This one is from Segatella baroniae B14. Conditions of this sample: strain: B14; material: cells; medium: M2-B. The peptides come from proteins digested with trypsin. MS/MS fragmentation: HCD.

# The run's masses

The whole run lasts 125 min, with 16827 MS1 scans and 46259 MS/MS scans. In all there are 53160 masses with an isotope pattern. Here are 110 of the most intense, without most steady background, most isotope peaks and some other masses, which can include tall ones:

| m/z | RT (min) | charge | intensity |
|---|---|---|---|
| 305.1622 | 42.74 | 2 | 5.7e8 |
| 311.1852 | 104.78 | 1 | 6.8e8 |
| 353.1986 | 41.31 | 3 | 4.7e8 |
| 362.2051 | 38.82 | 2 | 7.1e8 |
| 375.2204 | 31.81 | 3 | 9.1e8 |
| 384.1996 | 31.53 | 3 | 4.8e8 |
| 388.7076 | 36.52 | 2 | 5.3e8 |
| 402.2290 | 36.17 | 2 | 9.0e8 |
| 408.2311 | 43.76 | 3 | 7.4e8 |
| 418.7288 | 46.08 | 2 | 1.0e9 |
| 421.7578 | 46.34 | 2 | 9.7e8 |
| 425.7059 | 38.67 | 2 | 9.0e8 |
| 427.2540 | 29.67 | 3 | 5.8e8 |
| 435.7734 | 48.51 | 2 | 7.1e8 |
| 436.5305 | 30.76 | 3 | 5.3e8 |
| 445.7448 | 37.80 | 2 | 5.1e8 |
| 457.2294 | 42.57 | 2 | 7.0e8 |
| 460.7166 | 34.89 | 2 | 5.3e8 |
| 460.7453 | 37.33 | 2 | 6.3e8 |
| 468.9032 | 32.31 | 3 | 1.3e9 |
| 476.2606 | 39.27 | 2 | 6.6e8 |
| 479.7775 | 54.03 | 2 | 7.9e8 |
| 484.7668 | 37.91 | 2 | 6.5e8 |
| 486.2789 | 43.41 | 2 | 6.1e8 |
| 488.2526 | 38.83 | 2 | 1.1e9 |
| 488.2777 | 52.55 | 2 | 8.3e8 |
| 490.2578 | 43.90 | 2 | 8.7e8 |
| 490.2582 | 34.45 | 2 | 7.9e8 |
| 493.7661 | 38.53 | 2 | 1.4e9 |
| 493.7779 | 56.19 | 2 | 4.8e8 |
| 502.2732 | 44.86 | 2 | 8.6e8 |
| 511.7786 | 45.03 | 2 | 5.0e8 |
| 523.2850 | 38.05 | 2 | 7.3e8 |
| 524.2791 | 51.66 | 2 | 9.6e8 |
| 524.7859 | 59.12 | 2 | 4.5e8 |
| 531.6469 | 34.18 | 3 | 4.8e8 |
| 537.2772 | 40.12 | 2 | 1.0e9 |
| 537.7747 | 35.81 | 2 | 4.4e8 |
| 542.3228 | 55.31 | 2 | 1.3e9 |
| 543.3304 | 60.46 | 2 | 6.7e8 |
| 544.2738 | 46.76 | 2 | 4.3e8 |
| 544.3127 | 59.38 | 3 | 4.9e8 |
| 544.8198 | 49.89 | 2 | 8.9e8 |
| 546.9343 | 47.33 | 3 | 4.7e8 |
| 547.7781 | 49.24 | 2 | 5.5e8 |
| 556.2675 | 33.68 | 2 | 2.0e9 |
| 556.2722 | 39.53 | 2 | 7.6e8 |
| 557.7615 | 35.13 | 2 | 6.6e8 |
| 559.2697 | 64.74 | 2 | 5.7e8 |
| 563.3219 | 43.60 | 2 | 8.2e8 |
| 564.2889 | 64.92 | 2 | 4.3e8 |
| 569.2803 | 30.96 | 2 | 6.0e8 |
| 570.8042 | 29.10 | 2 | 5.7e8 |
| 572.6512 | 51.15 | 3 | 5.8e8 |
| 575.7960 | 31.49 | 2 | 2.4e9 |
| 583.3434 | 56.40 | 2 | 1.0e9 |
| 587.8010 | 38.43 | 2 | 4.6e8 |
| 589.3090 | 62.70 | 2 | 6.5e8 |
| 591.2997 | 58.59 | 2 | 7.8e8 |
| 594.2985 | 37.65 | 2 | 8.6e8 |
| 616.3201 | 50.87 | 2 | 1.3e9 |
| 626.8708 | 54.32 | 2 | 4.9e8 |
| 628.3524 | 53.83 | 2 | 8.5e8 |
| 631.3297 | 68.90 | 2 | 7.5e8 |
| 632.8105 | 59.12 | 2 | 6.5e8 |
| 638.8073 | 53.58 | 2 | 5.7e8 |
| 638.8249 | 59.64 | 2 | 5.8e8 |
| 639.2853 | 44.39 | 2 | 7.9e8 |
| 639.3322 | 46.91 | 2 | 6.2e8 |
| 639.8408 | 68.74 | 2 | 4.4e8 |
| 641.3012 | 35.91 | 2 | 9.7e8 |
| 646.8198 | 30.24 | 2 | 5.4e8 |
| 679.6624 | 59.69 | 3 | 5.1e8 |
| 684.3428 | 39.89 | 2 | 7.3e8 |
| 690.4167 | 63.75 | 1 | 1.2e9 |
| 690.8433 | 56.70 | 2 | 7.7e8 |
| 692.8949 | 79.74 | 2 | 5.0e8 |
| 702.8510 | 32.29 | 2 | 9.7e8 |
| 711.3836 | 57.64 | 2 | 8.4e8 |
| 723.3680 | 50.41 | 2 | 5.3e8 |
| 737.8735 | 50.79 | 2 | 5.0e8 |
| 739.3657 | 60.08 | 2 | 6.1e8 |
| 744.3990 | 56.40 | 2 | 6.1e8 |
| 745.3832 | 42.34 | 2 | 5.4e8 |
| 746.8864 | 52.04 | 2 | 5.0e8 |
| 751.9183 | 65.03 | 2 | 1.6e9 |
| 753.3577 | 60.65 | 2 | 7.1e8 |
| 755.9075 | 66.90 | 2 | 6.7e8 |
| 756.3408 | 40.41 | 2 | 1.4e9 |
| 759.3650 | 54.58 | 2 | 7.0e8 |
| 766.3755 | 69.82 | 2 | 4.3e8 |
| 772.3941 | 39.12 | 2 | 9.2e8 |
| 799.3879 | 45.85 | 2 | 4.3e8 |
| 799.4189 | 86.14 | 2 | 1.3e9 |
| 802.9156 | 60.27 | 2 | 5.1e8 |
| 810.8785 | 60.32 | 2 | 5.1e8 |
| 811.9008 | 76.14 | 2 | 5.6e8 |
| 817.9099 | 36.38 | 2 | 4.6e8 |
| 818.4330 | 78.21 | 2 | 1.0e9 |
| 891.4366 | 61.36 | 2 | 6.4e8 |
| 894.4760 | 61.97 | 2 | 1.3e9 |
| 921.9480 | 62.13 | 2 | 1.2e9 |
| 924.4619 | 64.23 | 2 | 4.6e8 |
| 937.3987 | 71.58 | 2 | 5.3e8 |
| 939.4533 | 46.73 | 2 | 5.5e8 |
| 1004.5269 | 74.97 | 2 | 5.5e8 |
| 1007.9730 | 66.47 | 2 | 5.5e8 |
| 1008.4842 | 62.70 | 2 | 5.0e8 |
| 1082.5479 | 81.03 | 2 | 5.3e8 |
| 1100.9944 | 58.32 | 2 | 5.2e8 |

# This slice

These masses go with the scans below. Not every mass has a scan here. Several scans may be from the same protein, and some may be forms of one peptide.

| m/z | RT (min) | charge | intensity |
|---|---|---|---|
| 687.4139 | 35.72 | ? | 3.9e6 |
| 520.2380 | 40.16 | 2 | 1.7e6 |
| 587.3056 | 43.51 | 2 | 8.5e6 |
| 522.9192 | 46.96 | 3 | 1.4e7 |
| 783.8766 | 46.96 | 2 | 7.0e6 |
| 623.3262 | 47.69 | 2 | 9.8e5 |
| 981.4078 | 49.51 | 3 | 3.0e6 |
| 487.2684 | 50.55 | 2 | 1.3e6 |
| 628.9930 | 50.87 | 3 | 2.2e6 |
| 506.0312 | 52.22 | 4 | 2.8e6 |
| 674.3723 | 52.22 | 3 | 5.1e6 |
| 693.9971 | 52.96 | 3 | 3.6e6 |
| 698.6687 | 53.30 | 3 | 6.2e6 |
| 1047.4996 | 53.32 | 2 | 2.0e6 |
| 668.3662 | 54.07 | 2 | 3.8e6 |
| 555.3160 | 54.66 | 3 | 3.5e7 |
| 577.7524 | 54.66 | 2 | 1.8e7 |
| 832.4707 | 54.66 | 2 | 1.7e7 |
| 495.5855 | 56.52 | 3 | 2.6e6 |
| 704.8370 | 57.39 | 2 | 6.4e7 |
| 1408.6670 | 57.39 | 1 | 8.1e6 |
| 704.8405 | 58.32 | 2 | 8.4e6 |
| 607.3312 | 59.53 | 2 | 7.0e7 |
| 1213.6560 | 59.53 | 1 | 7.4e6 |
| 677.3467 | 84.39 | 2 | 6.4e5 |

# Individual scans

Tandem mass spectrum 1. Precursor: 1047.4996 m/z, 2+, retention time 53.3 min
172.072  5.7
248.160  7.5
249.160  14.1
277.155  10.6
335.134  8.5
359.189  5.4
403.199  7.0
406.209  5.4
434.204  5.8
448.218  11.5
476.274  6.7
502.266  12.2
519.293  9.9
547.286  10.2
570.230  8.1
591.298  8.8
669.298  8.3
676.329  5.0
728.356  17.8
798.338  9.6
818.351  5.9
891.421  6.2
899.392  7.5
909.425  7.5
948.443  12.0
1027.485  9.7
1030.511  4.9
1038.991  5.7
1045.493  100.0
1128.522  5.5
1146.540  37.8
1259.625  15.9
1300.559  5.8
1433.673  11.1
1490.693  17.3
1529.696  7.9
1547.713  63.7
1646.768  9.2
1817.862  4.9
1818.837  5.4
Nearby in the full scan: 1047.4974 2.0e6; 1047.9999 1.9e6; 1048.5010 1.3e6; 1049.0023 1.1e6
Top candidate: LYGNVGGC[+71.0371]ITPGYHDVETK - 0.90
Protein: Aldose 1-epimerase family protein (PBR_1776, D8DW65, Segatella baroniae)
Assignments: 172.072: internal-GN; 248.160: y2; 249.160: a2; 277.155: b2; 335.134: internal-YGN; 359.189: y3-H2O; 434.204: internal-YGNV; 448.218: b4; 476.274: y4; 519.293: a5; 547.286: b5; 570.230: internal-PGYHD; 591.298: y5; 669.298: internal-PGYHDV; 728.356: y6; 818.351: b8-NH3; 891.421: y7; 909.425: y17²⁺; 1027.485: y9-H2O; 1038.991: p-NH3²⁺; 1045.493: y9; 1128.522: y10-H2O; 1259.625: y11; 1433.673: y12; 1490.693: y13; 1529.696: y14-H2O; 1547.713: y14; 1646.768: y15; 1817.862: y17

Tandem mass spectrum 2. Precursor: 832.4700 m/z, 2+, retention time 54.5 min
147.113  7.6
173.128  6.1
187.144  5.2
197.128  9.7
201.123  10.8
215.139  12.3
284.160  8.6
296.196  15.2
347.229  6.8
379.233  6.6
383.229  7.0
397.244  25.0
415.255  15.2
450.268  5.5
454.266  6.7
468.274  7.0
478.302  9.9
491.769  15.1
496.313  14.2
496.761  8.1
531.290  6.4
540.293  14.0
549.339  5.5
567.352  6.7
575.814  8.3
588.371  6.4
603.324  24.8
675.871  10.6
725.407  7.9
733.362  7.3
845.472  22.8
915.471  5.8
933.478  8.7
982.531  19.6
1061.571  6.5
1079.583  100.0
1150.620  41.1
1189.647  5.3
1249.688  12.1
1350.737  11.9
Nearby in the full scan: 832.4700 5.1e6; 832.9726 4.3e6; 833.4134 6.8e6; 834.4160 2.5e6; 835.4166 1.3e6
Top candidate: LTVTVAPHGAELQSIK - 0.99
Protein: Aldose 1-epimerase family protein (PBR_1776, D8DW65, Segatella baroniae)
Assignments: 147.113: y1; 173.128: internal-TV-CO; 187.144: a2; 197.128: b2-H2O; 201.123: internal-TV; 215.139: b2; 296.196: b3-H2O; 347.229: y3; 397.244: b4-H2O; 415.255: b4; 491.769: y9²⁺; 496.313: b5-H2O; 531.290: y10-H2O²⁺; 540.293: y10²⁺; 567.352: b6-H2O; 575.814: y11²⁺; 588.371: y5; 675.871: y13²⁺; 725.407: y14²⁺; 845.472: y8; 982.531: y9; 1061.571: y10-H2O; 1079.583: y10; 1150.620: y11; 1189.647: b12; 1249.688: y12; 1350.737: y13

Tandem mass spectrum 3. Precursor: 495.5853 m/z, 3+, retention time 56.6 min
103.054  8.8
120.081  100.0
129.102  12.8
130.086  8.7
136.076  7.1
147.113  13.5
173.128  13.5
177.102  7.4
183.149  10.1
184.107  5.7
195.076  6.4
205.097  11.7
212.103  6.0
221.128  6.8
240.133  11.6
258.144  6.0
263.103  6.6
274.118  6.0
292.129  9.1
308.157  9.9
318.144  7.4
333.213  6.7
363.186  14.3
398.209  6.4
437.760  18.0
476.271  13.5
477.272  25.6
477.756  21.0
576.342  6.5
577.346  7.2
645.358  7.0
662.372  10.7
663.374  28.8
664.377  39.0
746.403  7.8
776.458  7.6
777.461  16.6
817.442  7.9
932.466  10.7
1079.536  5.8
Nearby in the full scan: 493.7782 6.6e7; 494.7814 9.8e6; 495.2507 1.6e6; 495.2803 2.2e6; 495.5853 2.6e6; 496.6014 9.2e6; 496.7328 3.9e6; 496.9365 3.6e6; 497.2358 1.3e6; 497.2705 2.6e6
Top candidate: unknown

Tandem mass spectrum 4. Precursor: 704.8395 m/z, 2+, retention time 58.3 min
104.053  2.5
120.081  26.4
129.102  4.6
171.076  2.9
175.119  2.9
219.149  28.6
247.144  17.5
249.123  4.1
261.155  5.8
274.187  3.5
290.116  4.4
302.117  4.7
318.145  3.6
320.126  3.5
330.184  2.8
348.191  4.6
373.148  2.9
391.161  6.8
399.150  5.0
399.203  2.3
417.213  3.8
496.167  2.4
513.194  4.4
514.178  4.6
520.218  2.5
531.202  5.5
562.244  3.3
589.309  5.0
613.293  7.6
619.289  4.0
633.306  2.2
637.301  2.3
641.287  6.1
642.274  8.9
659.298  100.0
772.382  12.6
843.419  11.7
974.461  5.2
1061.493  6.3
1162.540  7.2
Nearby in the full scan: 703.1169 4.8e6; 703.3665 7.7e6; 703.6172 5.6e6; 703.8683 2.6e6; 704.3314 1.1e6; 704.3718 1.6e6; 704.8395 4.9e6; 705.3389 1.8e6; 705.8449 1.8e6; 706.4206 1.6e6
Top candidate: DTDFTLVAQGADR - 0.60 / KATEEQVNFDDL - 0.10
Protein: Aldose 1-epimerase family protein (PBR_1776, D8DW65, Segatella baroniae), if the peptide is right
Assignments (top candidate): 120.081: F immonium; 175.119: y1; 974.461: b9-NH3

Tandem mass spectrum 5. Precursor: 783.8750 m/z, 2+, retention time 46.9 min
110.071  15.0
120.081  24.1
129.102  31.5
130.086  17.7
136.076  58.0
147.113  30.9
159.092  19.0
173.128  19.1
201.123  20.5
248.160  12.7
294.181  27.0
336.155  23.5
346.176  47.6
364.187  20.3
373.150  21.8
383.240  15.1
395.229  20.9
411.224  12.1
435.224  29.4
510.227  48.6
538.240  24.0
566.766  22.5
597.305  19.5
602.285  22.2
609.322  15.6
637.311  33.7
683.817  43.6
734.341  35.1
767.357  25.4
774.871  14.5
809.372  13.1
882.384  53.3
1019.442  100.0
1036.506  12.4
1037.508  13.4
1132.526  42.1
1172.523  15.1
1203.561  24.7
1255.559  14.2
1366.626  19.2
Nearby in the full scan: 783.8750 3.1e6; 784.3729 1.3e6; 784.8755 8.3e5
Top candidate: VTYALHDNEETFK - 0.99
Protein: Aldose 1-epimerase family protein (PBR_1776, D8DW65, Segatella baroniae)
Assignments: 110.071: H immonium; 120.081: F immonium; 129.102: y1-H2O; 130.086: y1-NH3; 136.076: Y immonium; 147.113: y1; 173.128: a2; 201.123: b2; 294.181: y2; 336.155: internal-TYA; 346.176: b3-H2O; 364.187: b3; 395.229: y3; 435.224: b4; 510.227: y8²⁺; 566.766: y9²⁺; 602.285: y10²⁺; 683.817: y11²⁺; 734.341: y12²⁺; 767.357: y6; 774.871: p-H2O²⁺; 882.384: y7; 1019.442: y8; 1132.526: y9; 1172.523: b10; 1203.561: y10; 1255.559: b11-H2O; 1366.626: y11

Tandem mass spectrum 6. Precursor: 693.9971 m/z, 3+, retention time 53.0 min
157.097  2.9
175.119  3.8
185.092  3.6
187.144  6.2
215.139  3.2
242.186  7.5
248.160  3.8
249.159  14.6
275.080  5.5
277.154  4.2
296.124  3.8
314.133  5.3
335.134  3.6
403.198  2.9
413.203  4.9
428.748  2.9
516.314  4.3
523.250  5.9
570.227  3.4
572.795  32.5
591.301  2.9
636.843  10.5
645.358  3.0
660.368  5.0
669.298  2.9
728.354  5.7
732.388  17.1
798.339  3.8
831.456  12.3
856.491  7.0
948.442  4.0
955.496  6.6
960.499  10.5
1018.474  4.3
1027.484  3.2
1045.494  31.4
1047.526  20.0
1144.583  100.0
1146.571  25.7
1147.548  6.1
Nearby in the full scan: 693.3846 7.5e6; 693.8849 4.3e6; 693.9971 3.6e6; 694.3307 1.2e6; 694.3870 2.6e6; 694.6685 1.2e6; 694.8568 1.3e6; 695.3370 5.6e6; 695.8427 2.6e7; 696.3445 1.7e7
Compared with scan 1, this peptide measures about 14.02 Da lighter. Recurring here: scan 1's b2, y2, y5, y6 and y9.
Top candidate: LYGNVGGC[+57.0215]ITPGYHDVETK - 0.90
Protein: Aldose 1-epimerase family protein (PBR_1776, D8DW65, Segatella baroniae)
Assignments: 248.160: y2; 249.159: a2; 277.154: b2; 523.250: y9²⁺; 591.301: y5; 728.354: y6; 948.442: y8; 1018.474: b10-NH3; 1027.484: y9-H2O; 1045.494: y9

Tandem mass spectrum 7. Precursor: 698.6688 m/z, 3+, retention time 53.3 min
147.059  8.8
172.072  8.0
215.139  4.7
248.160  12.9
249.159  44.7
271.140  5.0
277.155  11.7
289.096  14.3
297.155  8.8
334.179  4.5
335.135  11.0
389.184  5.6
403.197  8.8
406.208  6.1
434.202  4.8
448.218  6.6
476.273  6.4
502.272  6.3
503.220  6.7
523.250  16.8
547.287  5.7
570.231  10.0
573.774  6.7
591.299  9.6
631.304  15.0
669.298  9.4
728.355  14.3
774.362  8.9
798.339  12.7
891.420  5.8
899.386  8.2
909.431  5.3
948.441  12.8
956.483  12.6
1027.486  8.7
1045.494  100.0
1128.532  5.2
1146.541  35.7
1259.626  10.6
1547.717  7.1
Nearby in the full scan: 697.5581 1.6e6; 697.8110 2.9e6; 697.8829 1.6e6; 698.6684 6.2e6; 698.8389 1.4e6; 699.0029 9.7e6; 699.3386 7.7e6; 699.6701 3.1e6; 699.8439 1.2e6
Same neutral mass as scan 1, in a different charge state and at about the same time. Shared peaks include that scan's y4, y5, y6, y7, y9, y11, y14 and y17²⁺.
Top candidate: LYGNVGGC[+71.0371]ITPGYHDVETK - 0.70
Protein: Aldose 1-epimerase family protein (PBR_1776, D8DW65, Segatella baroniae), if the peptide is right
Assignments: 172.072: internal-GN; 215.139: internal-IT; 248.160: y2; 249.159: a2; 271.140: internal-GNV; 277.155: b2; 289.096: internal-GGC[+71.0371]; 334.179: b3; 335.135: internal-YGN; 389.184: internal-C[+71.0371]IT; 434.202: internal-YGNV; 448.218: b4; 476.273: y4; 523.250: y9²⁺; 547.287: b5; 570.231: internal-PGYHD; 573.774: y10²⁺; 591.299: y5; 669.298: internal-PGYHDV; 728.355: y6; 774.362: y14²⁺; 891.420: y7; 909.431: y17²⁺; 948.441: y8; 1027.486: y9-H2O; 1045.494: y9; 1259.626: y11; 1547.717: y14

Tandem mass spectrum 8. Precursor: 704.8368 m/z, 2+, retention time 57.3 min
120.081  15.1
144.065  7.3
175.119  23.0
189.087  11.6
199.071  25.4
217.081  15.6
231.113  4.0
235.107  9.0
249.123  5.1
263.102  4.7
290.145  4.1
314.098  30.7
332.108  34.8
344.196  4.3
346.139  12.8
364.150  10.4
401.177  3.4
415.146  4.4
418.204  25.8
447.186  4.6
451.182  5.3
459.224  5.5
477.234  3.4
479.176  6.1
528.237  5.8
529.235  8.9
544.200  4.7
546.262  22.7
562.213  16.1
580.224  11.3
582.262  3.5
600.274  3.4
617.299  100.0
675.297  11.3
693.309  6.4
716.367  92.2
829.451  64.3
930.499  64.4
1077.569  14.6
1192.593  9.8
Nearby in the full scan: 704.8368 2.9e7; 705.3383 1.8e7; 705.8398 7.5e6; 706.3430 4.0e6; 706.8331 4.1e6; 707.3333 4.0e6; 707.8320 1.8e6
Top candidate: DTDFTLVAQGADR - 0.99
Protein: Aldose 1-epimerase family protein (PBR_1776, D8DW65, Segatella baroniae)
Assignments: 120.081: F immonium; 175.119: y1; 189.087: a2; 199.071: b2-H2O; 217.081: b2; 231.113: internal-FT-H2O; 235.107: internal-DF-CO; 249.123: internal-FT; 263.102: internal-DF; 290.145: y2; 314.098: b3-H2O; 332.108: b3; 346.139: internal-TDF-H2O; 364.150: internal-TDF; 401.177: y4-NH3; 418.204: y4; 451.182: a4; 477.234: internal-DFTL; 479.176: b4; 529.235: y5-NH3; 546.262: y5; 562.213: b5-H2O; 580.224: b5; 600.274: y6-NH3; 617.299: y6; 675.297: b6-H2O; 693.309: b6; 716.367: y7; 829.451: y8; 930.499: y9; 1077.569: y10; 1192.593: y11

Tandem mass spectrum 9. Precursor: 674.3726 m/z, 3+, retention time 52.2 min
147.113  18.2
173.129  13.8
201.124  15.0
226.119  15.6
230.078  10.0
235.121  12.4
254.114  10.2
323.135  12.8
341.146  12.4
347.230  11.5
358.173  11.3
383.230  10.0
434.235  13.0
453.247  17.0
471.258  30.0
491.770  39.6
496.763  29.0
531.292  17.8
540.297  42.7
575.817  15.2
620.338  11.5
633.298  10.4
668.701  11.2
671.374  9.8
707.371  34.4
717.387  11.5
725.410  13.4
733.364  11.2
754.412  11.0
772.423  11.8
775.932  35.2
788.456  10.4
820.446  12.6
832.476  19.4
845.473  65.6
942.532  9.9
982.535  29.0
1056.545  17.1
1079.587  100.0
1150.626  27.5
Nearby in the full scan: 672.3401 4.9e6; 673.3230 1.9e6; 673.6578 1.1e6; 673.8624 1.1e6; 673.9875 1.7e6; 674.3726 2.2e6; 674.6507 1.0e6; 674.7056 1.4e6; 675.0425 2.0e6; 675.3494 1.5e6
Relative to scan 2, the neutral mass is about 357.17 Da heavier. Recurring here: scan 2's y8, y9, y9²⁺, y10, y10²⁺, y11, y11²⁺ and y14²⁺. Shifted by that mass: that scan's b4 to 772.423 (b7 here).
Top candidate: NDKLTVTVAPHGAELQSIK - 0.99
Protein: Aldose 1-epimerase family protein (PBR_1776, D8DW65, Segatella baroniae)
Assignments: 147.113: y1; 173.129: internal-TV-CO; 201.124: internal-TV; 230.078: b2; 235.121: internal-PH; 341.146: b3-NH3; 347.230: y3; 358.173: b3; 453.247: b4-H2O; 471.258: b4; 491.770: y9²⁺; 531.292: y10-H2O²⁺; 540.297: y10²⁺; 575.817: y11²⁺; 668.701: p-NH3³⁺; 671.374: b6; 725.410: y14²⁺; 754.412: b7-H2O; 772.423: b7; 775.932: y15²⁺; 788.456: y7; 832.476: y16²⁺; 845.473: y8; 942.532: b9; 982.535: y9; 1079.587: y10; 1150.626: y11

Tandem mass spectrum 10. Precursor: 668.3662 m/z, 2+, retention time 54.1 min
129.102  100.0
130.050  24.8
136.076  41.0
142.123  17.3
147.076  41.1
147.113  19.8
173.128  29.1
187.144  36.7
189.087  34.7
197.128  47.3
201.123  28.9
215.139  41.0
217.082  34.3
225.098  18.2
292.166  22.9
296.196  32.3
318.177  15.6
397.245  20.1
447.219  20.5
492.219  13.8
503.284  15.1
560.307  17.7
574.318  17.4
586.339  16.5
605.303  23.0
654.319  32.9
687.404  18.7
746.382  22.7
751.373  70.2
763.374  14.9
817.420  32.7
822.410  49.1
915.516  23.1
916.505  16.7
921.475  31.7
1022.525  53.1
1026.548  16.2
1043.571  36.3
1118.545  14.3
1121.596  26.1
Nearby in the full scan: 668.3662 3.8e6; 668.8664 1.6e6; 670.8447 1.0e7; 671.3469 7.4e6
Against scan 2, the neutral mass is about 328.21 Da lighter. The peaks in common include that scan's b2. Shifted by that mass: scan 2's y9 to 654.319 (y6 here), y10 to 751.373 (y7 here), y11 to 822.410 (y8 here), y12 to 921.475 (y9 here), y13 to 1022.525 (y10 here).
Top candidate: LTVTVAPHGAELQ - 0.99
Protein: Aldose 1-epimerase family protein (PBR_1776, D8DW65, Segatella baroniae)
Assignments: 130.050: y1-NH3; 147.076: y1; 173.128: internal-TV-CO; 187.144: a2; 197.128: b2-H2O; 201.123: internal-TV; 215.139: b2; 296.196: b3-H2O; 397.245: b4-H2O; 492.219: internal-PHGAE; 605.303: internal-PHGAEL; 654.319: y6; 751.373: y7; 822.410: y8; 921.475: y9; 1022.525: y10; 1121.596: y11

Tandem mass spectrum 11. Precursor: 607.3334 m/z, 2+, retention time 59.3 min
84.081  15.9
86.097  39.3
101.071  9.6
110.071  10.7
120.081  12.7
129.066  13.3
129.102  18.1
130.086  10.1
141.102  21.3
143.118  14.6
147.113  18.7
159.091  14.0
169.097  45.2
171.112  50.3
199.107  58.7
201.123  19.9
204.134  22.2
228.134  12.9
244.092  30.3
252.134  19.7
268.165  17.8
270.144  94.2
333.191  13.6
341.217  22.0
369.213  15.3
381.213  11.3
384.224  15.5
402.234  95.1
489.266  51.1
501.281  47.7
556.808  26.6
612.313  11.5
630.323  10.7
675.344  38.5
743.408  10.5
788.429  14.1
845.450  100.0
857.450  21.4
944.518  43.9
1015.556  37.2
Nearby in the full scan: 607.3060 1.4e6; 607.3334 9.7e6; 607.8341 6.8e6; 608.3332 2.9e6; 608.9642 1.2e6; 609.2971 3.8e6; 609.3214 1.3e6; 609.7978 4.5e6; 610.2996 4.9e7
Top candidate: TPAVGLWSPTGK - 0.99
Protein: Aldose 1-epimerase family protein (PBR_1776, D8DW65, Segatella baroniae)
Assignments: 84.081: K-NH3 immonium; 86.097: L/I immonium; 129.102: y1-H2O; 130.086: y1-NH3; 141.102: internal-PA-CO; 147.113: y1; 159.091: W immonium; 169.097: internal-PA; 171.112: a2; 199.107: b2; 204.134: y2; 228.134: internal-AVG; 252.134: b3-H2O; 268.165: internal-PAV; 270.144: b3; 341.217: a4; 369.213: b4; 384.224: y4-H2O; 402.234: y4; 489.266: y5; 556.808: y11²⁺; 675.344: y6; 788.429: y7; 845.450: y8; 944.518: y9; 1015.556: y10

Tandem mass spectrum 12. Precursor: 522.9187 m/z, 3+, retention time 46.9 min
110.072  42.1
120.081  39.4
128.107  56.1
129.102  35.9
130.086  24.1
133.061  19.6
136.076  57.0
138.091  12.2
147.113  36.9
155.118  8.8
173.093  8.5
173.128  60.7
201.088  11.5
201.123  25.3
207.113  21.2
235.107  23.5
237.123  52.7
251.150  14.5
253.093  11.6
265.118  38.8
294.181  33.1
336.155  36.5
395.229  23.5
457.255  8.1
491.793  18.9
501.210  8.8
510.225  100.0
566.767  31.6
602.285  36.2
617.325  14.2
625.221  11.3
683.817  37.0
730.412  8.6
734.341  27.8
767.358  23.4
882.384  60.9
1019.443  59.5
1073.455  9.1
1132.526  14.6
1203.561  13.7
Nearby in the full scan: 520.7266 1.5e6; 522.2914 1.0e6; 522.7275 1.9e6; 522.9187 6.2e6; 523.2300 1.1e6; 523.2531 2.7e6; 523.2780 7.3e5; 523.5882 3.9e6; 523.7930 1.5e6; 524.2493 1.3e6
Same neutral mass as scan 5, at another charge and at about the same time. Shared peaks include scan 5's y8, y8²⁺, y9, y9²⁺, y10, y10²⁺, y11²⁺ and y12²⁺.
Top candidate: VTYALHDNEETFK - 0.99
Protein: Aldose 1-epimerase family protein (PBR_1776, D8DW65, Segatella baroniae)
Assignments: 110.072: H immonium; 120.081: F immonium; 129.102: y1-H2O; 130.086: y1-NH3; 136.076: Y immonium; 147.113: y1; 173.128: a2; 201.123: b2; 207.113: internal-YA-CO; 235.107: internal-YA; 237.123: internal-TY-CO; 251.150: internal-LH; 253.093: internal-HD; 265.118: internal-TY; 294.181: y2; 336.155: internal-TYA; 395.229: y3; 510.225: y8²⁺; 566.767: y9²⁺; 602.285: y10²⁺; 683.817: y11²⁺; 734.341: y12²⁺; 767.358: y6; 882.384: y7; 1019.443: y8; 1132.526: y9; 1203.561: y10

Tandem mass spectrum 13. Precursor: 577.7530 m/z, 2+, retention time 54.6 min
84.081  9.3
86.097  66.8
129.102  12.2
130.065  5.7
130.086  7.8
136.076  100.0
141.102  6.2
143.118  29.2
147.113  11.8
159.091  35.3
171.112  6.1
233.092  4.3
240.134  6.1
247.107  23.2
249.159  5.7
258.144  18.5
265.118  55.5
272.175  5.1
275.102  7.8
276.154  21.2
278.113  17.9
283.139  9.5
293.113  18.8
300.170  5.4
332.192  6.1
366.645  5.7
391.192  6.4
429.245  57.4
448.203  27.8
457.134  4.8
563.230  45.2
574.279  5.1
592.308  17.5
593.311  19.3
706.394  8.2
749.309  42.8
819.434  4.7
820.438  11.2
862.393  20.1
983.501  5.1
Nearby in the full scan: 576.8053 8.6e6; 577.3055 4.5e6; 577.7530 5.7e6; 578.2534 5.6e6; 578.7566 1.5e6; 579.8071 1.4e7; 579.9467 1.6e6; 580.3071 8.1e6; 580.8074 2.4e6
Top candidate: EYLWDGDEK - 0.99
Protein: Aldose 1-epimerase family protein (PBR_1776, D8DW65, Segatella baroniae)
Assignments: 84.081: K-NH3 immonium; 86.097: L/I immonium; 129.102: y1-H2O; 130.086: y1-NH3; 136.076: Y immonium; 147.113: y1; 159.091: W immonium; 258.144: y2-H2O; 265.118: a2; 272.175: internal-LW-CO; 275.102: b2-H2O; 276.154: y2; 293.113: b2; 300.170: internal-LW; 366.645: y6-NH3²⁺; 448.203: y4; 563.230: y5; 749.309: y6; 862.393: y7

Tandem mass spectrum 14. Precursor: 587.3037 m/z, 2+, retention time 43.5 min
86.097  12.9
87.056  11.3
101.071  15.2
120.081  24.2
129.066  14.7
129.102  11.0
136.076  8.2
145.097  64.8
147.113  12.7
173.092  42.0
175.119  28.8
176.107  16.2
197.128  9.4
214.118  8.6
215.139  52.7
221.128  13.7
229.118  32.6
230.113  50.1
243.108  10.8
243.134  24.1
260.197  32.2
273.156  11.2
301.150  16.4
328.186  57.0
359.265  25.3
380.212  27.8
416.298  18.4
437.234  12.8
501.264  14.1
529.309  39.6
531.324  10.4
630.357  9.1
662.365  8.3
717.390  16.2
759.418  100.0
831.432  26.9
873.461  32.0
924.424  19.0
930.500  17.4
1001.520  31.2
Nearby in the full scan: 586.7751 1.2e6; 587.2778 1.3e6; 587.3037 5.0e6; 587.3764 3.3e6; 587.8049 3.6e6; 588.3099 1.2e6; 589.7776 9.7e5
Top candidate: no confident match

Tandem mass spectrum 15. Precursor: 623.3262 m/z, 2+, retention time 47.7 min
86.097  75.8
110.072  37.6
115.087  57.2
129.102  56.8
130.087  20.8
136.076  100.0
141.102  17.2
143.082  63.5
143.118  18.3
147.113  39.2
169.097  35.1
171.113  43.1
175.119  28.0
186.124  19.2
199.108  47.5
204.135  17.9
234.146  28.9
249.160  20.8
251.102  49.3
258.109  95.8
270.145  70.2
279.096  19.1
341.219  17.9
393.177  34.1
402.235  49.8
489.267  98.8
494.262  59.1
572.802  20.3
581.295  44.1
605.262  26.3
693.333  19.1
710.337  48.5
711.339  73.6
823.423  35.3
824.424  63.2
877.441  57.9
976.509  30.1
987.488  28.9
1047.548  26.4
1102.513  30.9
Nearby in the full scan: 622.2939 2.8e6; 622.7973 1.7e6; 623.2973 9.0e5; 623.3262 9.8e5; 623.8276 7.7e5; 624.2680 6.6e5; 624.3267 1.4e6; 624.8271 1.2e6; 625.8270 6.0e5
Compared with scan 11, this peptide measures about 31.99 Da heavier. The peaks in common include that scan's b2, b3, y1, y2, y4 and y5. Moved by the same mass, divided by the ion's charge: that scan's y8 to 877.441, y9 to 976.509, y10 to 1047.548, y11²⁺ to 572.802.
Top candidate: TPAVGLW[+31.9898]SPTGK - 0.85
Protein: Aldose 1-epimerase family protein (PBR_1776, D8DW65, Segatella baroniae)
Assignments: 86.097: L/I immonium; 129.102: y1-H2O; 130.087: y1-NH3; 147.113: y1; 171.113: a2; 186.124: y2-H2O; 199.108: b2; 204.135: y2; 270.145: b3; 341.219: internal-AVGL; 402.235: y4; 489.267: y5; 572.802: y11²⁺; 877.441: y8; 976.509: y9; 1047.548: y10

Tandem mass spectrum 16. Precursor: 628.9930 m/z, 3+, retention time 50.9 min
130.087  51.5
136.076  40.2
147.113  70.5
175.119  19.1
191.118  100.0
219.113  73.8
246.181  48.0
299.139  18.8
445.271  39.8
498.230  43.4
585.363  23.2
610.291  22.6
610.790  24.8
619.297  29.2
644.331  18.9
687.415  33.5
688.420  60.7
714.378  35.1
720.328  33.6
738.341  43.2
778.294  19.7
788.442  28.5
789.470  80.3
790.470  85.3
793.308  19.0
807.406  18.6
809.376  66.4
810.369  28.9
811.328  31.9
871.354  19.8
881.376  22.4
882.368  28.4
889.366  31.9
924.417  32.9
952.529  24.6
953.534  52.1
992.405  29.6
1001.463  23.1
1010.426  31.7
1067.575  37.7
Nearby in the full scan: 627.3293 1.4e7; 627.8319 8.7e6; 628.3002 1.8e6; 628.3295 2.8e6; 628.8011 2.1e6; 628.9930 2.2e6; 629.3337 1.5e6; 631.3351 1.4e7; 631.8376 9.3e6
Top candidate: TGIYYTEESQKPIIDK - 0.90
Protein: Peptide methionine sulfoxide reductase MsrA (msrA, D8DZF2, Segatella baroniae)
Assignments: 130.087: y1-NH3; 136.076: Y immonium; 147.113: y1; 585.363: y5; 644.331: y11²⁺; 807.406: y13²⁺; 810.369: b7-H2O

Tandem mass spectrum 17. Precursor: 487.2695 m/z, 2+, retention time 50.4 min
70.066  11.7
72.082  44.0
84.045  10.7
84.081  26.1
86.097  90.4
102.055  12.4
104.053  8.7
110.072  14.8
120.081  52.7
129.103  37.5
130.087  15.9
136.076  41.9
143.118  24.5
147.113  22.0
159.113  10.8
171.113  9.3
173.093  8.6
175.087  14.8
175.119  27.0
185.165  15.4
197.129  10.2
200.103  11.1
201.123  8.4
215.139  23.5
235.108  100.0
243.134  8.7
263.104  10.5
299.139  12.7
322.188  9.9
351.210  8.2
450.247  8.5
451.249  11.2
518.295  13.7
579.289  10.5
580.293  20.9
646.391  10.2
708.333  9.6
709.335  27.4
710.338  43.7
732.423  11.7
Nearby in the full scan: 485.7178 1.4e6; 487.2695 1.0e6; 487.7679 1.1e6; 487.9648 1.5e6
Top candidate: no peptide assigned

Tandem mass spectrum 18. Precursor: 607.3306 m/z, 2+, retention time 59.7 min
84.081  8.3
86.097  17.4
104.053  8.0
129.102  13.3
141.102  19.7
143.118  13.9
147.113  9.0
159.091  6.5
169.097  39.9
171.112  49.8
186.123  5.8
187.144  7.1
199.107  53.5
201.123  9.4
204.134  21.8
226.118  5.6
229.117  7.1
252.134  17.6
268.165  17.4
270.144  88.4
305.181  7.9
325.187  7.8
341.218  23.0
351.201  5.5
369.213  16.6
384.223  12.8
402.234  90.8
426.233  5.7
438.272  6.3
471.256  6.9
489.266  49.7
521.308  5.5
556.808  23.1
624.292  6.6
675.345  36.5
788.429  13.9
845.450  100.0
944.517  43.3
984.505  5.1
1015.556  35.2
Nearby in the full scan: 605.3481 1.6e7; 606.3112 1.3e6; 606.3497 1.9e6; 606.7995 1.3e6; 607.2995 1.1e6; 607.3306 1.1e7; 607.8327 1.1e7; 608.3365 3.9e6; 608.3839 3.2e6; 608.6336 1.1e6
The same precursor as scan 11 and at about the same time. Recurring here: scan 11's y4, y5, y6, y7, y8, y9, y10 and y11²⁺.
Top candidate: TPAVGLWSPTGK - 0.99
Protein: Aldose 1-epimerase family protein (PBR_1776, D8DW65, Segatella baroniae)
Assignments: 84.081: K-NH3 immonium; 86.097: L/I immonium; 129.102: y1-H2O; 141.102: internal-PA-CO; 147.113: y1; 159.091: W immonium; 169.097: internal-PA; 171.112: a2; 186.123: y2-H2O; 199.107: b2; 204.134: y2; 252.134: b3-H2O; 268.165: internal-PAV; 270.144: b3; 305.181: y3; 325.187: internal-PAVG; 341.218: a4; 351.201: b4-H2O; 369.213: b4; 384.223: y4-H2O; 402.234: y4; 426.233: b5; 438.272: internal-PAVGL; 471.256: y5-H2O; 489.266: y5; 521.308: b6-H2O; 556.808: y11²⁺; 675.345: y6; 788.429: y7; 845.450: y8; 944.517: y9; 1015.556: y10

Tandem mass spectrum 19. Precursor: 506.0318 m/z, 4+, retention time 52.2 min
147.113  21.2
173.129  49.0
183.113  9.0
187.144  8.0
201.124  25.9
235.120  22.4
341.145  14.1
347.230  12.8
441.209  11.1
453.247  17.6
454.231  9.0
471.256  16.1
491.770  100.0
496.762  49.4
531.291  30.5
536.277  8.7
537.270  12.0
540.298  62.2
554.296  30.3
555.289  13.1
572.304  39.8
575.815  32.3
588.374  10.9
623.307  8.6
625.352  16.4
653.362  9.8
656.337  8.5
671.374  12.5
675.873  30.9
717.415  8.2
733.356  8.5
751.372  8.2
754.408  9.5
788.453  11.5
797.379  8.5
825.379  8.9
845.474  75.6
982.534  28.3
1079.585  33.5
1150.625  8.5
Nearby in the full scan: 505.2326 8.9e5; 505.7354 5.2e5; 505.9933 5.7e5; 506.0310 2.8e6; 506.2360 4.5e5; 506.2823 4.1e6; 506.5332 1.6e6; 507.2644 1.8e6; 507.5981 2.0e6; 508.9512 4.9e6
Same neutral mass as scan 9, in a different charge state and at about the same time. Shared peaks include scan 9's y7, y8, y9, y9²⁺, y10, y10²⁺, y11 and y11²⁺.
Top candidate: NDKLTVTVAPHGAELQSIK - 0.99
Protein: Aldose 1-epimerase family protein (PBR_1776, D8DW65, Segatella baroniae)
Assignments: 147.113: y1; 173.129: internal-TV-CO; 183.113: internal-TV-H2O; 201.124: internal-TV; 235.120: internal-PH; 341.145: b3-NH3; 347.230: y3; 453.247: b4-H2O; 454.231: b4-NH3; 471.256: b4; 491.770: y9²⁺; 531.291: y10-H2O²⁺; 540.298: y10²⁺; 554.296: b5-H2O; 572.304: b5; 575.815: y11²⁺; 588.374: y5; 625.352: y12²⁺; 653.362: b6-H2O; 671.374: b6; 675.873: y13²⁺; 717.415: y6; 754.408: b7-H2O; 788.453: y7; 845.474: y8; 982.534: y9; 1079.585: y10; 1150.625: y11

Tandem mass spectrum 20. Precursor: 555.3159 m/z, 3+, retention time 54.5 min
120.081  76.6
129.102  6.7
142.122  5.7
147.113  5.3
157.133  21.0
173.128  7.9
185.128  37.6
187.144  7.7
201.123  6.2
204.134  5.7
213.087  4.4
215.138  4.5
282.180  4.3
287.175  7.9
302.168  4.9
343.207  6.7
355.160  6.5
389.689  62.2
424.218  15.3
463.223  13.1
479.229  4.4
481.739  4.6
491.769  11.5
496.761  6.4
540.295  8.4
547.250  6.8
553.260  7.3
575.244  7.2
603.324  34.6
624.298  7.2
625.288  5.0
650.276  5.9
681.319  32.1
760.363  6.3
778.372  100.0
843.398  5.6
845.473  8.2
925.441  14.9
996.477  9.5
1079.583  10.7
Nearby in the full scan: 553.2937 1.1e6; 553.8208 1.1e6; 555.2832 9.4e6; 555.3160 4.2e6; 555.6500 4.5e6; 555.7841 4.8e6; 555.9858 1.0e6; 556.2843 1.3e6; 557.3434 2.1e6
The same neutral mass as scan 2, at another charge and at about the same time. The peaks in common include scan 2's b2, y1, y8, y9²⁺, y10 and y10²⁺.
Top candidate: LTVTVAPHGAELQSIK - 0.90
Protein: Aldose 1-epimerase family protein (PBR_1776, D8DW65, Segatella baroniae)
Assignments: 129.102: y1-H2O; 147.113: y1; 187.144: a2; 215.138: b2; 491.769: y9²⁺; 540.295: y10²⁺; 845.473: y8; 1079.583: y10
Another precursor seems to contribute: IAFPGAEGYGK [z=2] - 185.128: b2; 204.134: y2; 424.218: y4; 553.260: y5; 624.298: y6; 681.319: y7; 778.372: y8; 925.441: y9; 996.477: y10

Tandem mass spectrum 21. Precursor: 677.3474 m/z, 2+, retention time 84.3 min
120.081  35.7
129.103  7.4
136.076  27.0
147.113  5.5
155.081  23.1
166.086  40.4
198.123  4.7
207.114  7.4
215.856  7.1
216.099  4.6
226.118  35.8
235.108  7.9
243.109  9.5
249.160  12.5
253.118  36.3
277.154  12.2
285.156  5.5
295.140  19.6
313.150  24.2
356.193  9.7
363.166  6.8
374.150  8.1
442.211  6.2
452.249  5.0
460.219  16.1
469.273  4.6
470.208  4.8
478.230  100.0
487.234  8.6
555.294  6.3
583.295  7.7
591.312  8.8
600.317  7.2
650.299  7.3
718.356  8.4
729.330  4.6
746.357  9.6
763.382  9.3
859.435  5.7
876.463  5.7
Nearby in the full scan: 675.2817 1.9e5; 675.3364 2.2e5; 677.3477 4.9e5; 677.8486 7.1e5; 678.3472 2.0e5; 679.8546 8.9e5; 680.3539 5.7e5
Top candidate: YLMNQLLPGASF - 0.99
Protein: Aldose 1-epimerase family protein (PBR_1776, D8DW65, Segatella baroniae)
Assignments: 120.081: F immonium; 136.076: Y immonium; 155.081: internal-PG; 166.086: y1; 216.099: internal-GAS; 226.118: internal-PGA; 235.108: y2-H2O; 243.109: internal-NQ; 249.160: a2; 253.118: y2; 277.154: b2; 313.150: internal-PGAS; 356.193: internal-NQL; 363.166: y4-H2O; 374.150: internal-MNQ; 460.219: y5-H2O; 478.230: y5; 487.234: internal-LMNQ; 591.312: y6; 650.299: b5; 746.357: b6-NH3; 763.382: b6; 859.435: b7-NH3; 876.463: b7

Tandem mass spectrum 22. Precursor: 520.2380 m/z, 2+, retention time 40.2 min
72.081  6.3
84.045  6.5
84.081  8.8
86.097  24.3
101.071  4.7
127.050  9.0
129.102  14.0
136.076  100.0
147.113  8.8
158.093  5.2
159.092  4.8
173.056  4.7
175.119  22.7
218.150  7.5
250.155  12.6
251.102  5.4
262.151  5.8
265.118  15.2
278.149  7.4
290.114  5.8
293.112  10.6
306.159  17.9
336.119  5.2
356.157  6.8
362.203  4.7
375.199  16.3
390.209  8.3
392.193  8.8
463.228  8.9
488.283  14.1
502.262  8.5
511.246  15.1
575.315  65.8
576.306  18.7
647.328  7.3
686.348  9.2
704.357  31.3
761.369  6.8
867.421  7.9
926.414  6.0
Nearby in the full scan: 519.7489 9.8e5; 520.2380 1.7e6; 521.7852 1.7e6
Top candidate: unidentified

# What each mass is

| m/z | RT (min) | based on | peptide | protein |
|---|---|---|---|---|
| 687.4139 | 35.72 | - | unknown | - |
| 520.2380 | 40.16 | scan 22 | unknown | - |
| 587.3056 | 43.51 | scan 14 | unknown | - |
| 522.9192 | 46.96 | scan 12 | VTYALHDNEETFK | Aldose 1-epimerase family protein (D8DW65) |
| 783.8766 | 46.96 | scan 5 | VTYALHDNEETFK | Aldose 1-epimerase family protein (D8DW65) |
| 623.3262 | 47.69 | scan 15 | TPAVGLW[+31.9898]SPTGK | Aldose 1-epimerase family protein (D8DW65) |
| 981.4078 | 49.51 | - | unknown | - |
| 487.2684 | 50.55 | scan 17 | unknown | - |
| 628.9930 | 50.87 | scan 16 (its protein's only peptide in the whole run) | TGIYYTEESQKPIIDK | msrA (rests on one peptide) |
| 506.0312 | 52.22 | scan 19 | NDKLTVTVAPHGAELQSIK | Aldose 1-epimerase family protein (D8DW65) |
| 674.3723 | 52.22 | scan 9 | NDKLTVTVAPHGAELQSIK | Aldose 1-epimerase family protein (D8DW65) |
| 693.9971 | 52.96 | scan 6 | LYGNVGGC[+57.0215]ITPGYHDVETK | Aldose 1-epimerase family protein (D8DW65) |
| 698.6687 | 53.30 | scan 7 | LYGNVGGC[+71.0371]ITPGYHDVETK (uncertain) | Aldose 1-epimerase family protein (D8DW65), if the peptide is right |
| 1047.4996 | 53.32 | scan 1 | LYGNVGGC[+71.0371]ITPGYHDVETK | Aldose 1-epimerase family protein (D8DW65) |
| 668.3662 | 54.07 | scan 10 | LTVTVAPHGAELQ | Aldose 1-epimerase family protein (D8DW65) |
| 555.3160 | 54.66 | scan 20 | LTVTVAPHGAELQSIK | Aldose 1-epimerase family protein (D8DW65) |
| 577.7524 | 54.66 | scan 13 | EYLWDGDEK | Aldose 1-epimerase family protein (D8DW65) |
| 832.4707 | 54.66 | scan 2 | LTVTVAPHGAELQSIK | Aldose 1-epimerase family protein (D8DW65) |
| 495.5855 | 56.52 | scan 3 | unknown | - |
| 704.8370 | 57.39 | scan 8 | DTDFTLVAQGADR | Aldose 1-epimerase family protein (D8DW65) |
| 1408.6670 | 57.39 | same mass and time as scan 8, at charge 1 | DTDFTLVAQGADR | Aldose 1-epimerase family protein (D8DW65) |
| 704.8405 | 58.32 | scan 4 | DTDFTLVAQGADR (uncertain) | Aldose 1-epimerase family protein (D8DW65), if the peptide is right |
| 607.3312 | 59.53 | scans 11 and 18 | TPAVGLWSPTGK | Aldose 1-epimerase family protein (D8DW65) |
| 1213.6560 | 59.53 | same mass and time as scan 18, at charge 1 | TPAVGLWSPTGK | Aldose 1-epimerase family protein (D8DW65) |
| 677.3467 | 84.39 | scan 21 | YLMNQLLPGASF | Aldose 1-epimerase family protein (D8DW65) |

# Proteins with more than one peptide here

- Scans 1, 2, 5, 6, 8, 9, 10, 11, 12, 13, 15, 18, 19, 20 and 21: 9 peptides of Aldose 1-epimerase family protein (PBR_1776, D8DW65, Segatella baroniae). These scans cover residues 6-24, 30-38, 76-101, 169-187, 230-241 and 268-279 of its 289 residues. Scans 4 and 7 may belong here too.